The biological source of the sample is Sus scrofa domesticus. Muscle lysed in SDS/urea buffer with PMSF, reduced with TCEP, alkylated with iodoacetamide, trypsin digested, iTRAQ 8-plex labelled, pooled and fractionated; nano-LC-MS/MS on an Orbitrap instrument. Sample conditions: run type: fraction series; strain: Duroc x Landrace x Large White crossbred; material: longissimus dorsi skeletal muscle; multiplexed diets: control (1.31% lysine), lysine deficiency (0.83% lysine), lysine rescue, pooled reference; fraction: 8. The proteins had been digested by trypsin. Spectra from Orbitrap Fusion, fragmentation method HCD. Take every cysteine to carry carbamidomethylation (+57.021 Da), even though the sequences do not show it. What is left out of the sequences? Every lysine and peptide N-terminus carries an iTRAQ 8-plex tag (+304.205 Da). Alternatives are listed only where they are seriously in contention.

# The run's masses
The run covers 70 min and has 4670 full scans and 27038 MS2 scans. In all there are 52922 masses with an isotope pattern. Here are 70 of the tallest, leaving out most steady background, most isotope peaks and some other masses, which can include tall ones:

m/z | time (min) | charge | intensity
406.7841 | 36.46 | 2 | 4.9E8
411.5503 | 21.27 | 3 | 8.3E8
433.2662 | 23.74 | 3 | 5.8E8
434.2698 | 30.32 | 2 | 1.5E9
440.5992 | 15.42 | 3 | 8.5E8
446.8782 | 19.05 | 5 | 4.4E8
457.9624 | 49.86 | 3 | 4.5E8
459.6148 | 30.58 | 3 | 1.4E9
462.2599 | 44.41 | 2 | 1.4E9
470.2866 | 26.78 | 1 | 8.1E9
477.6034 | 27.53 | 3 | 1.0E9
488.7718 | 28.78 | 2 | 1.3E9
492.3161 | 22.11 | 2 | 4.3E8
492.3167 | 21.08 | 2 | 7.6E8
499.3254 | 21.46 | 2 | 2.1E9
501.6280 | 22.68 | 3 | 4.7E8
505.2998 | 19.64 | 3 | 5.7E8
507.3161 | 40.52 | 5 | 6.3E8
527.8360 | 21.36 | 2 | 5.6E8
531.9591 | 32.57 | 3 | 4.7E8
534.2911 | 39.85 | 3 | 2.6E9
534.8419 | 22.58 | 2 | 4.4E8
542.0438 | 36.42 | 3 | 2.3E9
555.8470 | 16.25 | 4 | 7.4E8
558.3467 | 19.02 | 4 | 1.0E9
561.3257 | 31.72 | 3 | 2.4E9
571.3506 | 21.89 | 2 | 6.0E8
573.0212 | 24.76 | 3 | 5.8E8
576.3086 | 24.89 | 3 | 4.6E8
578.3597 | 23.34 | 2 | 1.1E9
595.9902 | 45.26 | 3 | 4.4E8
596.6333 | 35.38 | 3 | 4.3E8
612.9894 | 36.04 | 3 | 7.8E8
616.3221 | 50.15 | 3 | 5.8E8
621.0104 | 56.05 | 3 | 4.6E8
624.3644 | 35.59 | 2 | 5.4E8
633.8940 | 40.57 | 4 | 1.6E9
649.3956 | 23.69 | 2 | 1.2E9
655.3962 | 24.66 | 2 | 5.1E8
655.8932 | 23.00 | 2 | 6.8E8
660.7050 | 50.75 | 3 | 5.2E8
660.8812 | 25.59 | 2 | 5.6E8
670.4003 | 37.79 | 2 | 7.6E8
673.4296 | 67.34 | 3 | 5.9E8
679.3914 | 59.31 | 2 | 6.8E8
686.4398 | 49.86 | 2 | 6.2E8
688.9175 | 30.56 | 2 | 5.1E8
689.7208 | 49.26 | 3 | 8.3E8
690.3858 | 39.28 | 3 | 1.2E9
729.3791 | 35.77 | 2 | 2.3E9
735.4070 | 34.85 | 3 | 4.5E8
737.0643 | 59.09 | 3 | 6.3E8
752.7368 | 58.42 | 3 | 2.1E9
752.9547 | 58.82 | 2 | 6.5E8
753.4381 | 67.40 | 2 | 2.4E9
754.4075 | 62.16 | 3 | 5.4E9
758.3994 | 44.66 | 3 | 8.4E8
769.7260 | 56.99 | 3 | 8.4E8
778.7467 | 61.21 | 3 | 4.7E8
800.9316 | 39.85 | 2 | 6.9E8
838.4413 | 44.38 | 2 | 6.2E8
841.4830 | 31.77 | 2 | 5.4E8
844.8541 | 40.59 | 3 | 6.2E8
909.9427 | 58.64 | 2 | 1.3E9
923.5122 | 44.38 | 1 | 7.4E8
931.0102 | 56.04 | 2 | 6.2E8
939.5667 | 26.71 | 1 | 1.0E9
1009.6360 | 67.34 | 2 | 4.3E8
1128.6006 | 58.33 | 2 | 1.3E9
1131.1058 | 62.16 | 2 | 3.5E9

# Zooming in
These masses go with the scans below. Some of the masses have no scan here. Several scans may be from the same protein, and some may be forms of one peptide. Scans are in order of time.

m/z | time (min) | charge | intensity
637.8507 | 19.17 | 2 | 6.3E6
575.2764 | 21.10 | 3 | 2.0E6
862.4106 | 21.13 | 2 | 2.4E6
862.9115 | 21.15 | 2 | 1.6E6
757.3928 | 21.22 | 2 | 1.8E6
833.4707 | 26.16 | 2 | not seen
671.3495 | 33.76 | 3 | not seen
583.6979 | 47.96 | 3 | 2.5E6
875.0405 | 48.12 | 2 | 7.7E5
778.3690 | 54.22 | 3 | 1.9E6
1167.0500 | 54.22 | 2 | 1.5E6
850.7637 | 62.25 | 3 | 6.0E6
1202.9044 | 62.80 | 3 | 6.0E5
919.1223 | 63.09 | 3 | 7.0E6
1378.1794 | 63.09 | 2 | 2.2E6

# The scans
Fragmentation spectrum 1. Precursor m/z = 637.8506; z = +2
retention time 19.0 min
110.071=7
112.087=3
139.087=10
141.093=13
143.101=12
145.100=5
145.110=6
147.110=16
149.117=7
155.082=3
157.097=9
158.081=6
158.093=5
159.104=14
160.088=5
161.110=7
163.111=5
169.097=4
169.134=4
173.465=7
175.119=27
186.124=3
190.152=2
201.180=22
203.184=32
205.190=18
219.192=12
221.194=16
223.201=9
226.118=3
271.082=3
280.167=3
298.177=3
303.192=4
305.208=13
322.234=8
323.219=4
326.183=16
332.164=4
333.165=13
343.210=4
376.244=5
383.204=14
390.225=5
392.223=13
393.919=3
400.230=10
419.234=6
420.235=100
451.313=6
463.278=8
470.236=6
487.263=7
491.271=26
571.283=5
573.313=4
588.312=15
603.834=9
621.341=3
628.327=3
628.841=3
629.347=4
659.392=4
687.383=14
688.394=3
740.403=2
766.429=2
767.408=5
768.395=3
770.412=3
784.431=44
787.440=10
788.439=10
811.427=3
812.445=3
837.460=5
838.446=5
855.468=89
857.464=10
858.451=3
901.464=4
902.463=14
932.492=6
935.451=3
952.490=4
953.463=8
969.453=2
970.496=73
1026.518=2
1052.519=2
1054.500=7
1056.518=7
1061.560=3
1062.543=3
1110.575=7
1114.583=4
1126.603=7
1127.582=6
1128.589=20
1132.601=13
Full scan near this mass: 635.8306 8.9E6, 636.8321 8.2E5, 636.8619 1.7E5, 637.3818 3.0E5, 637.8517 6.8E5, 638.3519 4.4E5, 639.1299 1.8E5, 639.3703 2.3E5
Peptide: DAPVTSGPAR
Assignment confidence: near certain
Peaks accounted for:
420.24: b1
855.47: y9
784.43: y8
175.12: y1
491.27: b2
326.18: y3-NH3
588.31: y6
383.20: y4-NH3
687.38: y7
788.44: b5
400.23: y4
857.46: b6-H2O
463.28: a2
487.26: y5
932.49: b7
470.24: y5-NH3
419.23: y9-H2O²⁺
571.28: y6-NH3
158.09: y1-NH3
837.46: y9-H2O
767.41: y8-NH3
838.45: y9-NH3
343.21: y3
169.10: int AP
629.35: precursor-NH3²⁺
155.08: int GP
628.84: precursor-H2O²⁺
226.12: int GPA
112.09: immonium R-NH3
280.17: int PVT-H2O
298.18: int PVT
766.43: y8-H2O

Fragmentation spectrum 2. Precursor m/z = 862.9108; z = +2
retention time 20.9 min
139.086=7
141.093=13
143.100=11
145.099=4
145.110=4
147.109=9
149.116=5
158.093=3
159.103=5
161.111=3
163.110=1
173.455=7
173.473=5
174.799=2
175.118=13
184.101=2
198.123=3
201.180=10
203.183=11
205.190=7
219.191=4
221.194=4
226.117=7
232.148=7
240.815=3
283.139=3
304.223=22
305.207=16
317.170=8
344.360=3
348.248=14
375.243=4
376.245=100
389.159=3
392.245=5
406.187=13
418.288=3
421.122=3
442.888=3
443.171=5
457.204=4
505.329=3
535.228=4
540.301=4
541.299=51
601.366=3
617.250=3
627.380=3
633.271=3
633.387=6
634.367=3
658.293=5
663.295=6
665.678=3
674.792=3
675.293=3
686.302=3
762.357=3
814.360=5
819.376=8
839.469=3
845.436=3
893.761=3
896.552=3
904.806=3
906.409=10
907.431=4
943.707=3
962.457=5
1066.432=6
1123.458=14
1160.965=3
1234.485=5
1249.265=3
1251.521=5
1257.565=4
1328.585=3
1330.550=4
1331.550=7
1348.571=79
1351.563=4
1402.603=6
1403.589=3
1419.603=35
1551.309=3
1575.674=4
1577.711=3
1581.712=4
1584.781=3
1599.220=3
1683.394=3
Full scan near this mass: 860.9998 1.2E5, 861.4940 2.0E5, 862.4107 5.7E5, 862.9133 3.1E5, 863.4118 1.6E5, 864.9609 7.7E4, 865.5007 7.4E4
Peptide: APQGCSGVQECAR isolated at M+1
Assignment confidence: near certain
Peaks accounted for:
376.25: b1
1348.57: y12
1123.46: y10
406.19: y3
175.12: y1
906.41: y8
819.38: y7
1331.55: y12-NH3
226.12: int PQ
663.30: y5
1066.43: y9
1234.49: y11-NH3
962.46: b7
443.17: int PQGC
1251.52: y11
535.23: y4
1330.55: y12-H2O
283.14: int PQG
601.37: b3
389.16: y3-NH3
158.09: y1-NH3
675.29: y12²⁺+i
674.79: y12²⁺
617.25: y11-H2O²⁺
198.12: int PQ-CO
762.36: y6

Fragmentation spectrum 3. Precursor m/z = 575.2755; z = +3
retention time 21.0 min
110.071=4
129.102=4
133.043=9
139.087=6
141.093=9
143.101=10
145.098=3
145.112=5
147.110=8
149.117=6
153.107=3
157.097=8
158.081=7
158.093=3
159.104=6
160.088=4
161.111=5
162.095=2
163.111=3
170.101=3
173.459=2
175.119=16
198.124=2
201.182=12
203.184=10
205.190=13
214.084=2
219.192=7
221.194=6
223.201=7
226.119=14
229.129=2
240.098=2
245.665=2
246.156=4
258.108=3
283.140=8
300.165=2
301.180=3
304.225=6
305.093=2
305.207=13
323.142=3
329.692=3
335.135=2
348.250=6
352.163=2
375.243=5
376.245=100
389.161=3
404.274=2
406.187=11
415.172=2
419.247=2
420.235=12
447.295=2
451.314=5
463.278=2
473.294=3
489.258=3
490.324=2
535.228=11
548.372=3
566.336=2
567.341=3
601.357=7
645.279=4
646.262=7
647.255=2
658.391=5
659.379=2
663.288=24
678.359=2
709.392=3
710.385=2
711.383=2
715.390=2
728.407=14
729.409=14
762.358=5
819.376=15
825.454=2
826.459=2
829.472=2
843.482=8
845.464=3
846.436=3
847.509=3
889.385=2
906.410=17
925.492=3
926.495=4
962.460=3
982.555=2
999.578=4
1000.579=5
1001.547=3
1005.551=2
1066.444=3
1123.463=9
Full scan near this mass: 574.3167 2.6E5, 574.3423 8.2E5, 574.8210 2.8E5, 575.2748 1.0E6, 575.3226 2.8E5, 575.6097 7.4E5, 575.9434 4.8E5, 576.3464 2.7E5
Peptide: APQGCSGVQECAR
Assignment confidence: near certain
Peaks accounted for:
376.25: b1
663.29: y5
906.41: y8
175.12: y1
819.38: y7
226.12: int PQ
406.19: y3
535.23: y4
133.04: immonium C(cam)
1123.46: y10
157.10: int GV
283.14: int PQG
646.26: y5-NH3
601.36: b3
348.25: a1
762.36: y6
658.39: b4
129.10: int GV-CO
246.16: y2
645.28: y5-H2O
389.16: y3-NH3
323.14: y5-H2O²⁺
1066.44: y9
962.46: b7
158.09: y1-NH3
258.11: int QE
198.12: int PQ-CO
229.13: y2-NH3
240.10: int QE-H2O
889.39: y8-NH3
305.09: int GCS

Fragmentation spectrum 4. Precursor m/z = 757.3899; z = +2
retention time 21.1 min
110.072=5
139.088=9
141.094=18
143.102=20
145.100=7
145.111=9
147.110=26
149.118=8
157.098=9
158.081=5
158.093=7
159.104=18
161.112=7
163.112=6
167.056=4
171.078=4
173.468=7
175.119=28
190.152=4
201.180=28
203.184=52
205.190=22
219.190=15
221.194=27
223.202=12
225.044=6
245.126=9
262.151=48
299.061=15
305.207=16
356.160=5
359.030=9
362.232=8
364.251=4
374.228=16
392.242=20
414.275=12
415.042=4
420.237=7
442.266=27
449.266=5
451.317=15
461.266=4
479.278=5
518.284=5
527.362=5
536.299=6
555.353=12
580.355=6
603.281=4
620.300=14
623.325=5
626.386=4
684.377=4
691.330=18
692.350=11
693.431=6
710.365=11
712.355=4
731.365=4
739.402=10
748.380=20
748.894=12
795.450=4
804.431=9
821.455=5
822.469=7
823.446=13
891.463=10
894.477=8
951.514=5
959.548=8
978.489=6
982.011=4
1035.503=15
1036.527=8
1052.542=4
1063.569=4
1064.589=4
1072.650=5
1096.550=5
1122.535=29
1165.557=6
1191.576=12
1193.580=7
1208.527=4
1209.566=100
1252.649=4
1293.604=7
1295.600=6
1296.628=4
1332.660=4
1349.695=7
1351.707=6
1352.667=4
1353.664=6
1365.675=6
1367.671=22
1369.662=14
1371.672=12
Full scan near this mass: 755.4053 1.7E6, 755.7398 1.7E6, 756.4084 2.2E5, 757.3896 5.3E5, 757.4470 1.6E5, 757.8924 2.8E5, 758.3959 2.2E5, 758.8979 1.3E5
Peptide: SSGSSLAGTAESR
Assignment confidence: near certain
Peaks accounted for:
262.15: y2
1122.54: y12
175.12: y1
748.38: precursor-H2O²⁺
392.24: b1
691.33: y7
1035.50: y11
620.30: y6
823.45: b6
710.37: b5
692.35: b5-H2O
891.46: y9
245.13: y2-NH3
804.43: y8
894.48: b7
158.09: y1-NH3
978.49: y10
536.30: b3
623.33: b4
479.28: b2
951.51: b8
518.28: b3-H2O
461.27: b2-H2O
603.28: y6-NH3
1052.54: b9
364.25: a1
795.45: a6
1252.65: b11

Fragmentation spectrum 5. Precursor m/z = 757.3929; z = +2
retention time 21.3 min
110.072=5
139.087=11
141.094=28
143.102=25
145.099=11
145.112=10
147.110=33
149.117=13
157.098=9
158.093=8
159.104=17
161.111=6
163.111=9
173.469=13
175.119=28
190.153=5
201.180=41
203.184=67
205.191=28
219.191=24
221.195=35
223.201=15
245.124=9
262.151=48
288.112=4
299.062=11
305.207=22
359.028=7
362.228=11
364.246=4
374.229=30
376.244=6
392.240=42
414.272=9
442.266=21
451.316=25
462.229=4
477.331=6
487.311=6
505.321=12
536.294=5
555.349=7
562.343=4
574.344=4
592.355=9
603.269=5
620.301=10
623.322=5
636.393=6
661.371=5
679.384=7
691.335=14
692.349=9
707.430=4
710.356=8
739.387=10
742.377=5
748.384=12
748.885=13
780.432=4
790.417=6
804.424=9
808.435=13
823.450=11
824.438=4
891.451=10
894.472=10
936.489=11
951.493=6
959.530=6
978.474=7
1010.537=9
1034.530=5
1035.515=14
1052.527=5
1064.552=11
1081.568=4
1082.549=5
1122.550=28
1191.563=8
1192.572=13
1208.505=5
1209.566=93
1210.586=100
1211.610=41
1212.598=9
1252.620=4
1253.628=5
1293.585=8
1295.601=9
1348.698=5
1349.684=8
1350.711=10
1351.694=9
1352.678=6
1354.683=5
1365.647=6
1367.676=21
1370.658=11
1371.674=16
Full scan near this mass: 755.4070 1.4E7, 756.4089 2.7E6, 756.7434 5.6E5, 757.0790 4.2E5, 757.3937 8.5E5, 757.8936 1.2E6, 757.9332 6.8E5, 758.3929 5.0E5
Same precursor as scan 4 and at about the same time. Shared peaks include that scan's y2, y6, y7, y8, y9, y10, y11 and y12.
Peptide: SSGSSLAGTAESR
Assignment confidence: near certain
Peaks accounted for:
262.15: y2
392.24: b1
175.12: y1
1122.55: y12
1035.52: y11
691.34: y7
748.89: precursor-NH3²⁺
748.38: precursor-H2O²⁺
823.45: b6
620.30: y6
894.47: b7
891.45: y9
692.35: b5-H2O
804.42: y8
245.12: y2-NH3
710.36: b5
158.09: y1-NH3
978.47: y10
951.49: b8
603.27: y6-NH3
1253.63: b11+i
623.32: b4
1034.53: b9-H2O
536.29: b3
364.25: a1
462.23: y4
1252.62: b11

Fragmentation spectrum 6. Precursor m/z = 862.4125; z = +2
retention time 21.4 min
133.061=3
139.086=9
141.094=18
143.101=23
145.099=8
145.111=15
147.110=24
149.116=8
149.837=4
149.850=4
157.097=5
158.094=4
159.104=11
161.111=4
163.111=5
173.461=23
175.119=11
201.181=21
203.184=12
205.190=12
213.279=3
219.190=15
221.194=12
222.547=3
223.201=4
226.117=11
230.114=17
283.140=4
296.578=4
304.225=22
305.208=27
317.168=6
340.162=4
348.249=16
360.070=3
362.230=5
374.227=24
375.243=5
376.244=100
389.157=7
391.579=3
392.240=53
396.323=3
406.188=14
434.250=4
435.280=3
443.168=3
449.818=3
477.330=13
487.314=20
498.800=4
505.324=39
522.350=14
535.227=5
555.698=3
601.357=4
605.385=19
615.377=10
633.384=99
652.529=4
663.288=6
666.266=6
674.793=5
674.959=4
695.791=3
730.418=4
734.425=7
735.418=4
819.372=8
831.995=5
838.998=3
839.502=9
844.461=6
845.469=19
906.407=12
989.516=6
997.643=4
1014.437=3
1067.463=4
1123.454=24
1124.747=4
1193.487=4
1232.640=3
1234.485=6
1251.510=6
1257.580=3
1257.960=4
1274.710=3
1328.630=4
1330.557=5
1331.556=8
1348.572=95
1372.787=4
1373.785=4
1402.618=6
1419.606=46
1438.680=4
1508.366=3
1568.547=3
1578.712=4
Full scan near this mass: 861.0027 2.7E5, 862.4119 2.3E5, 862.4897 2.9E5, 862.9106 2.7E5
The same neutral mass as scan 3, at another charge and at about the same time. Recurring here: that scan's b3, y1, y3, y4, y5, y7, y8 and y10.
Peptide: APQGCSGVQECAR
Assignment confidence: near certain
Peaks accounted for:
376.24: b1
1348.57: y12
1123.45: y10
348.25: a1
406.19: y3
906.41: y8
175.12: y1
1331.56: y12-NH3
819.37: y7
389.16: y3-NH3
1234.49: y11-NH3
666.27: y12-NH3²⁺
663.29: y5
1251.51: y11
535.23: y4
1330.56: y12-H2O
674.79: y12²⁺
158.09: y1-NH3
283.14: int PQG
601.36: b3
443.17: int PQGC

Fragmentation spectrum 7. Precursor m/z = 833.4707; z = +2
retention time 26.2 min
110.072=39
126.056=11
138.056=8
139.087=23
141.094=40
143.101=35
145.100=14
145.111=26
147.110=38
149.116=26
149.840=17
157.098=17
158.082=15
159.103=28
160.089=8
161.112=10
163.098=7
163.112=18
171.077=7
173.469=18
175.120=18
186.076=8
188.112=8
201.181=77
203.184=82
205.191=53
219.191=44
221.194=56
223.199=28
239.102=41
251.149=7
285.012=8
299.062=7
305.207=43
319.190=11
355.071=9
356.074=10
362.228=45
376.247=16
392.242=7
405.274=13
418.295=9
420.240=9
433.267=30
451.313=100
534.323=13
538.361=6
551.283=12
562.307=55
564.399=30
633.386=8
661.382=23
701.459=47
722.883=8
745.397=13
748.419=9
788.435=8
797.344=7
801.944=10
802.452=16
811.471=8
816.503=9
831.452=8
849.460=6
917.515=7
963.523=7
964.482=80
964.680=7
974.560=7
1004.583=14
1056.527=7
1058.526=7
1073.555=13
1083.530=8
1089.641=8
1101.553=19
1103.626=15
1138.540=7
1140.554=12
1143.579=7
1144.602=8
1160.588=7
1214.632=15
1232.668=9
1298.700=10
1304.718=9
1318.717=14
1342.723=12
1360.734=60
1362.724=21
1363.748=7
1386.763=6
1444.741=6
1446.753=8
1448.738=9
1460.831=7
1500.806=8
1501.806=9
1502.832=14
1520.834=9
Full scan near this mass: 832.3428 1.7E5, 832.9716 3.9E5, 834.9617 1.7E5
Peptide: GAEVSTDHLK isolated at M+1
Assignment confidence: near certain
Peaks accounted for:
451.31: y1
964.48: b7
562.31: b3
701.46: y3
362.23: b1
110.07: immonium H
433.27: b2
564.40: y2
661.38: b4
1101.55: b8
1103.63: y7
1214.63: b9
1004.58: y6
534.32: a3
405.27: a2
1073.56: a8
551.28: b8²⁺
816.50: y4
1232.67: y8
748.42: b5
633.39: a4
831.45: b6-H2O
1083.53: b8-H2O
849.46: b6

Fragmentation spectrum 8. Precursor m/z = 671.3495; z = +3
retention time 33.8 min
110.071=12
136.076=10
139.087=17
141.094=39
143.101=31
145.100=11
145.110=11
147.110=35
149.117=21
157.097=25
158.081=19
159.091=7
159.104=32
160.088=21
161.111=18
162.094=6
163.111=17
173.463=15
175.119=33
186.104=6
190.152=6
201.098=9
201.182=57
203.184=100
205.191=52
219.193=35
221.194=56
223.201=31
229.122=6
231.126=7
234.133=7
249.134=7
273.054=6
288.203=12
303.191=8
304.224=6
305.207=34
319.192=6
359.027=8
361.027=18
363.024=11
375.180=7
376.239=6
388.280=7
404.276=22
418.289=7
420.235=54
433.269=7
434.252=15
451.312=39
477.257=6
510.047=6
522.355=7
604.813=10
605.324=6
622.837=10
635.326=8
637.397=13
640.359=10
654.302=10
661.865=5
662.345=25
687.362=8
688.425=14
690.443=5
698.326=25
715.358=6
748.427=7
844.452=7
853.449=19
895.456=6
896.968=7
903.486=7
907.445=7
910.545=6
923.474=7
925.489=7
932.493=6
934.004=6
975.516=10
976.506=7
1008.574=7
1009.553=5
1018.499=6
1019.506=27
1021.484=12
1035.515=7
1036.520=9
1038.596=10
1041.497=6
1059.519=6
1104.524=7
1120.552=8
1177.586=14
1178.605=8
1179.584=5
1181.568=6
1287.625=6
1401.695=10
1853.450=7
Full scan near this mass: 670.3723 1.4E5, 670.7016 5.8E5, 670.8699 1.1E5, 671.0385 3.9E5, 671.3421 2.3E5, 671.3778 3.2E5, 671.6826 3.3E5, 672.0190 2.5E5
Peptide: none found

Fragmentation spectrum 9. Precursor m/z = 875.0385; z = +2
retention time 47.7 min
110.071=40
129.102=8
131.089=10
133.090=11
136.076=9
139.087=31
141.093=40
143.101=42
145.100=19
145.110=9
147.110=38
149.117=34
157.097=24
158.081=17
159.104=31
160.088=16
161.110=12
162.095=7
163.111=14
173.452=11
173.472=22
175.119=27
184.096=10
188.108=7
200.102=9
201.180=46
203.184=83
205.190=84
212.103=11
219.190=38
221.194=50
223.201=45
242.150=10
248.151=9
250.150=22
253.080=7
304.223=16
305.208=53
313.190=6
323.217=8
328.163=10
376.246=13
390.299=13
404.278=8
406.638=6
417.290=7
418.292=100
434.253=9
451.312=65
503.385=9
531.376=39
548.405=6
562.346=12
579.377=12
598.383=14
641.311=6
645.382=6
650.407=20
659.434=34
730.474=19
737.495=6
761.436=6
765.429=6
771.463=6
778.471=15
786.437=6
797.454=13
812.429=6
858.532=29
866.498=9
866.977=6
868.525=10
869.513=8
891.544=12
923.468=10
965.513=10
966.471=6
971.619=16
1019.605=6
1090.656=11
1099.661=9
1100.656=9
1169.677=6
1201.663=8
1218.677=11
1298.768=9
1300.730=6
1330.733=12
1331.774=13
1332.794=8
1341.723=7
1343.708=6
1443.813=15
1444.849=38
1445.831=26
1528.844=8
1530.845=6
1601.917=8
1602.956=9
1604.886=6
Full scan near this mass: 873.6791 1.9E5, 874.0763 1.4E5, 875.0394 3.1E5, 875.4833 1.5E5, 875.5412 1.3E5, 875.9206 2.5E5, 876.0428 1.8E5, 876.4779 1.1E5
Peptide: LLQAQLQAQK
Assignment confidence: near certain
Peaks accounted for:
418.29: b1
451.31: y1
305.21: cleaved tag
531.38: b2
659.43: b3
858.53: b5
650.41: y3
730.47: b4
971.62: b6
778.47: y4
390.30: a1
1331.77: y9
562.35: y2-NH3
579.38: y2
891.54: y5
1090.66: y7
1218.68: y8
1100.66: b7+i
1099.66: b7
503.39: a2
1298.77: b9
1201.66: y8-NH3
1019.61: y6
761.44: y4-NH3

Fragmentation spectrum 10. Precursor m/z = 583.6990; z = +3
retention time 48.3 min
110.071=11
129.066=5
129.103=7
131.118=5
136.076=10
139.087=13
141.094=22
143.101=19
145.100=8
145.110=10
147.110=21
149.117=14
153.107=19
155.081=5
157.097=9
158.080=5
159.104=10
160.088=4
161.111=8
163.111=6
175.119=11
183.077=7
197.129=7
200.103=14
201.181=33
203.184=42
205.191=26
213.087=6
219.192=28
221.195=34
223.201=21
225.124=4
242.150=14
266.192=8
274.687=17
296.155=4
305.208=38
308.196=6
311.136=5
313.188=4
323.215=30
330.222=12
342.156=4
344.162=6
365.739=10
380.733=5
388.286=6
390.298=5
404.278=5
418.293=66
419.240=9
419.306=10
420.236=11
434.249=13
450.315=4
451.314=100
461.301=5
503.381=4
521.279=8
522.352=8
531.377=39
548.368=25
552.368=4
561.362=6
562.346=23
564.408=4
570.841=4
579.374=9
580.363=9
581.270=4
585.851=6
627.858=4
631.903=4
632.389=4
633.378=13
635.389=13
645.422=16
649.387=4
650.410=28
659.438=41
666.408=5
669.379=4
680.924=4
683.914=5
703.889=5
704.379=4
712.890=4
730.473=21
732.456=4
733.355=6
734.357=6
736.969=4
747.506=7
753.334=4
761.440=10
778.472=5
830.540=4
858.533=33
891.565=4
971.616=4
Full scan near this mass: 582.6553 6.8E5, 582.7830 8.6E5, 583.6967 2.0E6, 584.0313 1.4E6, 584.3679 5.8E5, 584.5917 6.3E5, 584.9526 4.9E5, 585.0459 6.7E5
The same neutral mass as scan 9, in a different charge state. The peaks in common include that scan's b3, b4, b5, b6, y1, y2, y3 and y4.
Peptide: LLQAQLQAQK
Assignment confidence: near certain
Peaks accounted for:
451.31: y1
418.29: b1
659.44: b3
531.38: b2
858.53: b5
650.41: y3
562.35: y2-NH3
730.47: b4
633.38: y3-NH3
761.44: y4-NH3
579.37: y2
561.36: y2-H2O
778.47: y4
390.30: a1
666.41: y9²⁺
830.54: a5
891.57: y5
503.38: a2
313.19: int LQA
971.62: b6

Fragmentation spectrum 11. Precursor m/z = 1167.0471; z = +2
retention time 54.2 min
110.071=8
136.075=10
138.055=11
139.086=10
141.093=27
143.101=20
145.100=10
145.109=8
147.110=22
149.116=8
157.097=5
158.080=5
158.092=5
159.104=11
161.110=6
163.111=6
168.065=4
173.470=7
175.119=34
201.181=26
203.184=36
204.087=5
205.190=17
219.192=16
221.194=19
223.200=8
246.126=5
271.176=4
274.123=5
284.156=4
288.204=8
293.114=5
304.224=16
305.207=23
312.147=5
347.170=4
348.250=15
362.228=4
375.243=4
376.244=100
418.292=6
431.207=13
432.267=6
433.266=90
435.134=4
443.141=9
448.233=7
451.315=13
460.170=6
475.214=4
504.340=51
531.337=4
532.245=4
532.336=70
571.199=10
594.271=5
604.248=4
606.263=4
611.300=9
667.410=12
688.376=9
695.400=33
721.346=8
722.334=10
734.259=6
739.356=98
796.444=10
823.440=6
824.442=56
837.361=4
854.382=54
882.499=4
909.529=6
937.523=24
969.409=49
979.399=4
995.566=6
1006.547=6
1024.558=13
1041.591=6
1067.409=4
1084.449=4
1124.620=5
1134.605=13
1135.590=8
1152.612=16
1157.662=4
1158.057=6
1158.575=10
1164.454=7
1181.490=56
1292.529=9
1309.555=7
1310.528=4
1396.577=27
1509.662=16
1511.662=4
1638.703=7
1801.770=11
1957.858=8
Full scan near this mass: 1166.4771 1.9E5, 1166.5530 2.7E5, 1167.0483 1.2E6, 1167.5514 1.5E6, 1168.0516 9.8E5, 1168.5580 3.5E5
Peptide: AGVYELSQPDDDQYCLR
Assignment confidence: near certain
Peaks accounted for:
376.24: b1
739.36: y5
433.27: b2
532.34: b3
824.44: b5
1181.49: y9
854.38: y6
504.34: a3
969.41: y7
175.12: y1
695.40: b4
1396.58: y11
937.52: b6
1509.66: y12
1152.61: b8
348.25: a1
1134.61: b8-H2O
1024.56: b7
431.21: y3-NH3
667.41: a4
1801.77: y14
722.33: y5-NH3
796.44: a5
571.20: int PDDDQ
136.08: immonium Y
443.14: int PDDD
1292.53: y10-NH3
611.30: y4
288.20: y2
1957.86: y16
1135.59: b8-NH3
448.23: y3
1309.56: y10
1164.45: y9-NH3
1638.70: y13
734.26: int PDDDQY
909.53: a6
1006.55: b7-H2O
1158.06: precursor-H2O²⁺
157.10: int GV
246.13: int CL-CO
594.27: y4-NH3
158.09: y1-NH3
293.11: int YE
274.12: int CL
1124.62: a8
271.18: y2-NH3
1084.45: y8
1067.41: y8-NH3
837.36: y6-NH3

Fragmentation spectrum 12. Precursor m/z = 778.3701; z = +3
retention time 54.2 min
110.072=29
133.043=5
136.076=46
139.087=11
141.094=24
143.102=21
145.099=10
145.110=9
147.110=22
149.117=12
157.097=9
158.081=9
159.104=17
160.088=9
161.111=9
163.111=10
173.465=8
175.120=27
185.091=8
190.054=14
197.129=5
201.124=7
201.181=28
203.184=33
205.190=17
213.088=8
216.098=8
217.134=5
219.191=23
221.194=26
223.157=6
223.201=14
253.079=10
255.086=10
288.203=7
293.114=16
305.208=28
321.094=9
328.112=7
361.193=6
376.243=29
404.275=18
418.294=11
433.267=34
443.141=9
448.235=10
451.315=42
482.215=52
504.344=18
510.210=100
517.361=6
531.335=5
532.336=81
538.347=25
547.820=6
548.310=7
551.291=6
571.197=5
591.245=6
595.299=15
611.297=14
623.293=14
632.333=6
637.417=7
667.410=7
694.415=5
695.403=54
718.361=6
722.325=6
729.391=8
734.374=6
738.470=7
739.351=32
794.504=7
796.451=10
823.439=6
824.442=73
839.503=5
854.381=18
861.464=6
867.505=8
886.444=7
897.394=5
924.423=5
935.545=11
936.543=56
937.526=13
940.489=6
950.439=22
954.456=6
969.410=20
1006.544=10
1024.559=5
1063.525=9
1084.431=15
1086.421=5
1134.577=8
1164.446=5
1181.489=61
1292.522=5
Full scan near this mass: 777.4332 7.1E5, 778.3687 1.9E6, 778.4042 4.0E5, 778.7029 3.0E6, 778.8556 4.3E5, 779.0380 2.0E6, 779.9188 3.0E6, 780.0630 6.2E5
Same neutral mass as scan 11, in a different charge state and at about the same time. Shared peaks include scan 11's y2, y3, y4, y5, y6, y7, y8 and y9.
Peptide: AGVYELSQPDDDQYCLR
Assignment confidence: near certain
Peaks accounted for:
532.34: b3
824.44: b5
1181.49: y9
695.40: b4
136.08: immonium Y
433.27: b2
739.35: y5
376.24: b1
175.12: y1
969.41: y7
854.38: y6
504.34: a3
1084.43: y8
611.30: y4
937.53: b6
1006.54: b7-H2O
796.45: a5
448.24: y3
443.14: int PDDD
667.41: a4
288.20: y2
328.11: int PDD
591.25: y9²⁺
722.33: y5-NH3
571.20: int PDDDQ
133.04: immonium C(cam)
1024.56: b7
1164.45: y9-NH3
1292.52: y10-NH3

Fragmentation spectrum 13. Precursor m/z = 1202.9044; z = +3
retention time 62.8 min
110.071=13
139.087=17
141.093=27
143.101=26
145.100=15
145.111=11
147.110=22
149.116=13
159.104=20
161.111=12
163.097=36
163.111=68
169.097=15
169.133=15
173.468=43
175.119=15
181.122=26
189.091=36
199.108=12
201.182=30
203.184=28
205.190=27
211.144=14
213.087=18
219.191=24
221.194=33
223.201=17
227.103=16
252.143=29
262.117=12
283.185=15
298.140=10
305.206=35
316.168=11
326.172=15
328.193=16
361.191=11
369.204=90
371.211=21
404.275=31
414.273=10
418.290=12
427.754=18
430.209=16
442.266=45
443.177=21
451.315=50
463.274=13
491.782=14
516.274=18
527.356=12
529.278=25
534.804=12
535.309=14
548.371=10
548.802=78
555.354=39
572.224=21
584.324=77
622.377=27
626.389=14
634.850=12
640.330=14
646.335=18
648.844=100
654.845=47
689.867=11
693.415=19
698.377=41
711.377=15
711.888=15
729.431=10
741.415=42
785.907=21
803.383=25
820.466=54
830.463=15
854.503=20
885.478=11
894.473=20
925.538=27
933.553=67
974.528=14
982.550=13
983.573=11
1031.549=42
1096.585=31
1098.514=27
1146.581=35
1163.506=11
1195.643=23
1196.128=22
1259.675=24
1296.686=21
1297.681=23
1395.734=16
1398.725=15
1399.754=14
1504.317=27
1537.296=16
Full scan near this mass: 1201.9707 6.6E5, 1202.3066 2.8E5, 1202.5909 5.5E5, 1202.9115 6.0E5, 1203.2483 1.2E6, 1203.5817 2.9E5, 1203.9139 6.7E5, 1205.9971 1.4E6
Peptide: VSLTDIPTEDEALGTPEAGAATPM(ox)DWQEQGR isolated at M+1
Assignment confidence: toss-up
Not ruled out: VSLTDIPTEDEALGTPEAGAATP(ox)MDWQEQGR isolated at M+1 [long shot]; VSLTDIP(ox)TEDEALGTPEAGAATPMDWQEQGR isolated at M+1 [long shot]; VSLTDIPTEDEALGTP(ox)EAGAATPMDWQEQGR isolated at M+1 [long shot]
Peaks accounted for under the best match:
933.55: b6
820.47: b5
404.28: b1
803.38: y6
175.12: y1

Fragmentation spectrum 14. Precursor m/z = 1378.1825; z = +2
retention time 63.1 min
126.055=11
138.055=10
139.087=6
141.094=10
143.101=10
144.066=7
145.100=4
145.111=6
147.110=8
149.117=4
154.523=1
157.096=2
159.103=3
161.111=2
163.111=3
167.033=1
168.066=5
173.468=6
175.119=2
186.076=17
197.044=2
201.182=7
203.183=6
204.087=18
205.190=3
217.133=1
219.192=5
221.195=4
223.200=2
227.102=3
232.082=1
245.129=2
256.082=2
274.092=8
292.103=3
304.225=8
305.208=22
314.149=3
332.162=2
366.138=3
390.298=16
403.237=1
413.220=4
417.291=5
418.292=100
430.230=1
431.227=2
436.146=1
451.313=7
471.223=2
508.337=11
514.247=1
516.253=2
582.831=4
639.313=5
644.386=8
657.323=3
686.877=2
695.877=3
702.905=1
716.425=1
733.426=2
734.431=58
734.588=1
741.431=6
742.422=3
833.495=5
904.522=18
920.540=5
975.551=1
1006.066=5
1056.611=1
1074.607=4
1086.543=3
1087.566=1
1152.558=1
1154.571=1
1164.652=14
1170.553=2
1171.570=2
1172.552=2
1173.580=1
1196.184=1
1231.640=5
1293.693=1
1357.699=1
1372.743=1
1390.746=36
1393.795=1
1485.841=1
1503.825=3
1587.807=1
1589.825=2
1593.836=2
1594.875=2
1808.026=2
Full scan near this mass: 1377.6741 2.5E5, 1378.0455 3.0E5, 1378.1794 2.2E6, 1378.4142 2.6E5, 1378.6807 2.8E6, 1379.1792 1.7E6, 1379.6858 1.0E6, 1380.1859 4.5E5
Peptide: IPEPFS(O-HexNAc1Hex1NeuAc2)VPEGK
Assignment confidence: very likely
Peaks accounted for:
418.29: b1
734.43: y4
1390.75: y10
204.09: HexNAc oxonium
904.52: Y0²⁺
186.08: HexNAc-H2O oxonium
390.30: a1
1164.65: y8
508.34: y2
138.06: HexNAc fragment oxonium
644.39: b3
274.09: NeuAc-H2O oxonium
144.07: HexNAc fragment oxonium
451.31: y1
741.43: b4
920.54: y6
833.50: y5
168.07: HexNAc-2H2O oxonium
1006.07: Y1²⁺
1074.61: b7
582.83: y8²⁺
227.10: int PE
366.14: HexHexNAc oxonium
657.32: int PEPFSV
695.88: y10²⁺
292.10: NeuAc oxonium
1808.03: Y0
245.13: int PF
686.88: y10-H2O²⁺
431.23: int PFSV
471.22: int PEPF
217.13: int PF-CO
716.43: y4-H2O
1372.74: y10-H2O
975.55: b6
1293.69: y9
1056.61: b7-H2O

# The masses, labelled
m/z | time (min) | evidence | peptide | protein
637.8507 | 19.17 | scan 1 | DAPVTSGPAR | non-specific serine/threonine protein kinase (A0A481B7N0)
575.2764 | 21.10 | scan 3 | APQGCSGVQECAR | PBXIP1
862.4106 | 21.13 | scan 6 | APQGCSGVQECAR | PBXIP1
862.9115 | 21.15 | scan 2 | APQGCSGVQECAR isolated at M+1 | PBXIP1
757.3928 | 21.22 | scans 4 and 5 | SSGSSLAGTAESR | non-specific serine/threonine protein kinase (A0A481B7N0)
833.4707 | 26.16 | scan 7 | GAEVSTDHLK isolated at M+1 | non-specific serine/threonine protein kinase (A0A481B7N0)
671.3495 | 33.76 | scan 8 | unlabelled | -
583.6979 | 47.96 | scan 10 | LLQAQLQAQK | PBXIP1
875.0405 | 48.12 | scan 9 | LLQAQLQAQK | PBXIP1
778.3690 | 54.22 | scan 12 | AGVYELSQPDDDQYCLR | non-specific serine/threonine protein kinase (A0A481B7N0)
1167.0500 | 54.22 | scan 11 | AGVYELSQPDDDQYCLR | non-specific serine/threonine protein kinase (A0A481B7N0)
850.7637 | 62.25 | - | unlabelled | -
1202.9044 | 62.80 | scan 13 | VSLTDIPTEDEALGTPEAGAATPM(ox)DWQEQGR isolated at M+1 (only a guess) | non-specific serine/threonine protein kinase (A0A481B7N0), if the peptide is right
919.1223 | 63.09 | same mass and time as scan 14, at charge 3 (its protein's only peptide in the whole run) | IPEPFS(O-HexNAc1Hex1NeuAc2)VPEGK | ART3 (rests on one peptide)
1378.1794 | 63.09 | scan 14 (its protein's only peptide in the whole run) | IPEPFS(O-HexNAc1Hex1NeuAc2)VPEGK | ART3 (rests on one peptide)

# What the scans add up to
- Scans 1, 4, 5, 7, 11 and 12: 4 peptides of non-specific serine/threonine protein kinase (A0A481B7N0). These scans cover residues 298-310, 1373-1389, 1799-1808 and 2720-2729 of its 3205 residues. Scan 13 may belong here too.
- Scans 2, 3, 6, 9 and 10: 2 peptides of Pre-B-cell leukemia homeobox interacting protein 1 (PBXIP1, A0A0B8RTE0). These scans cover residues 290-299 and 589-601 of its 732 residues.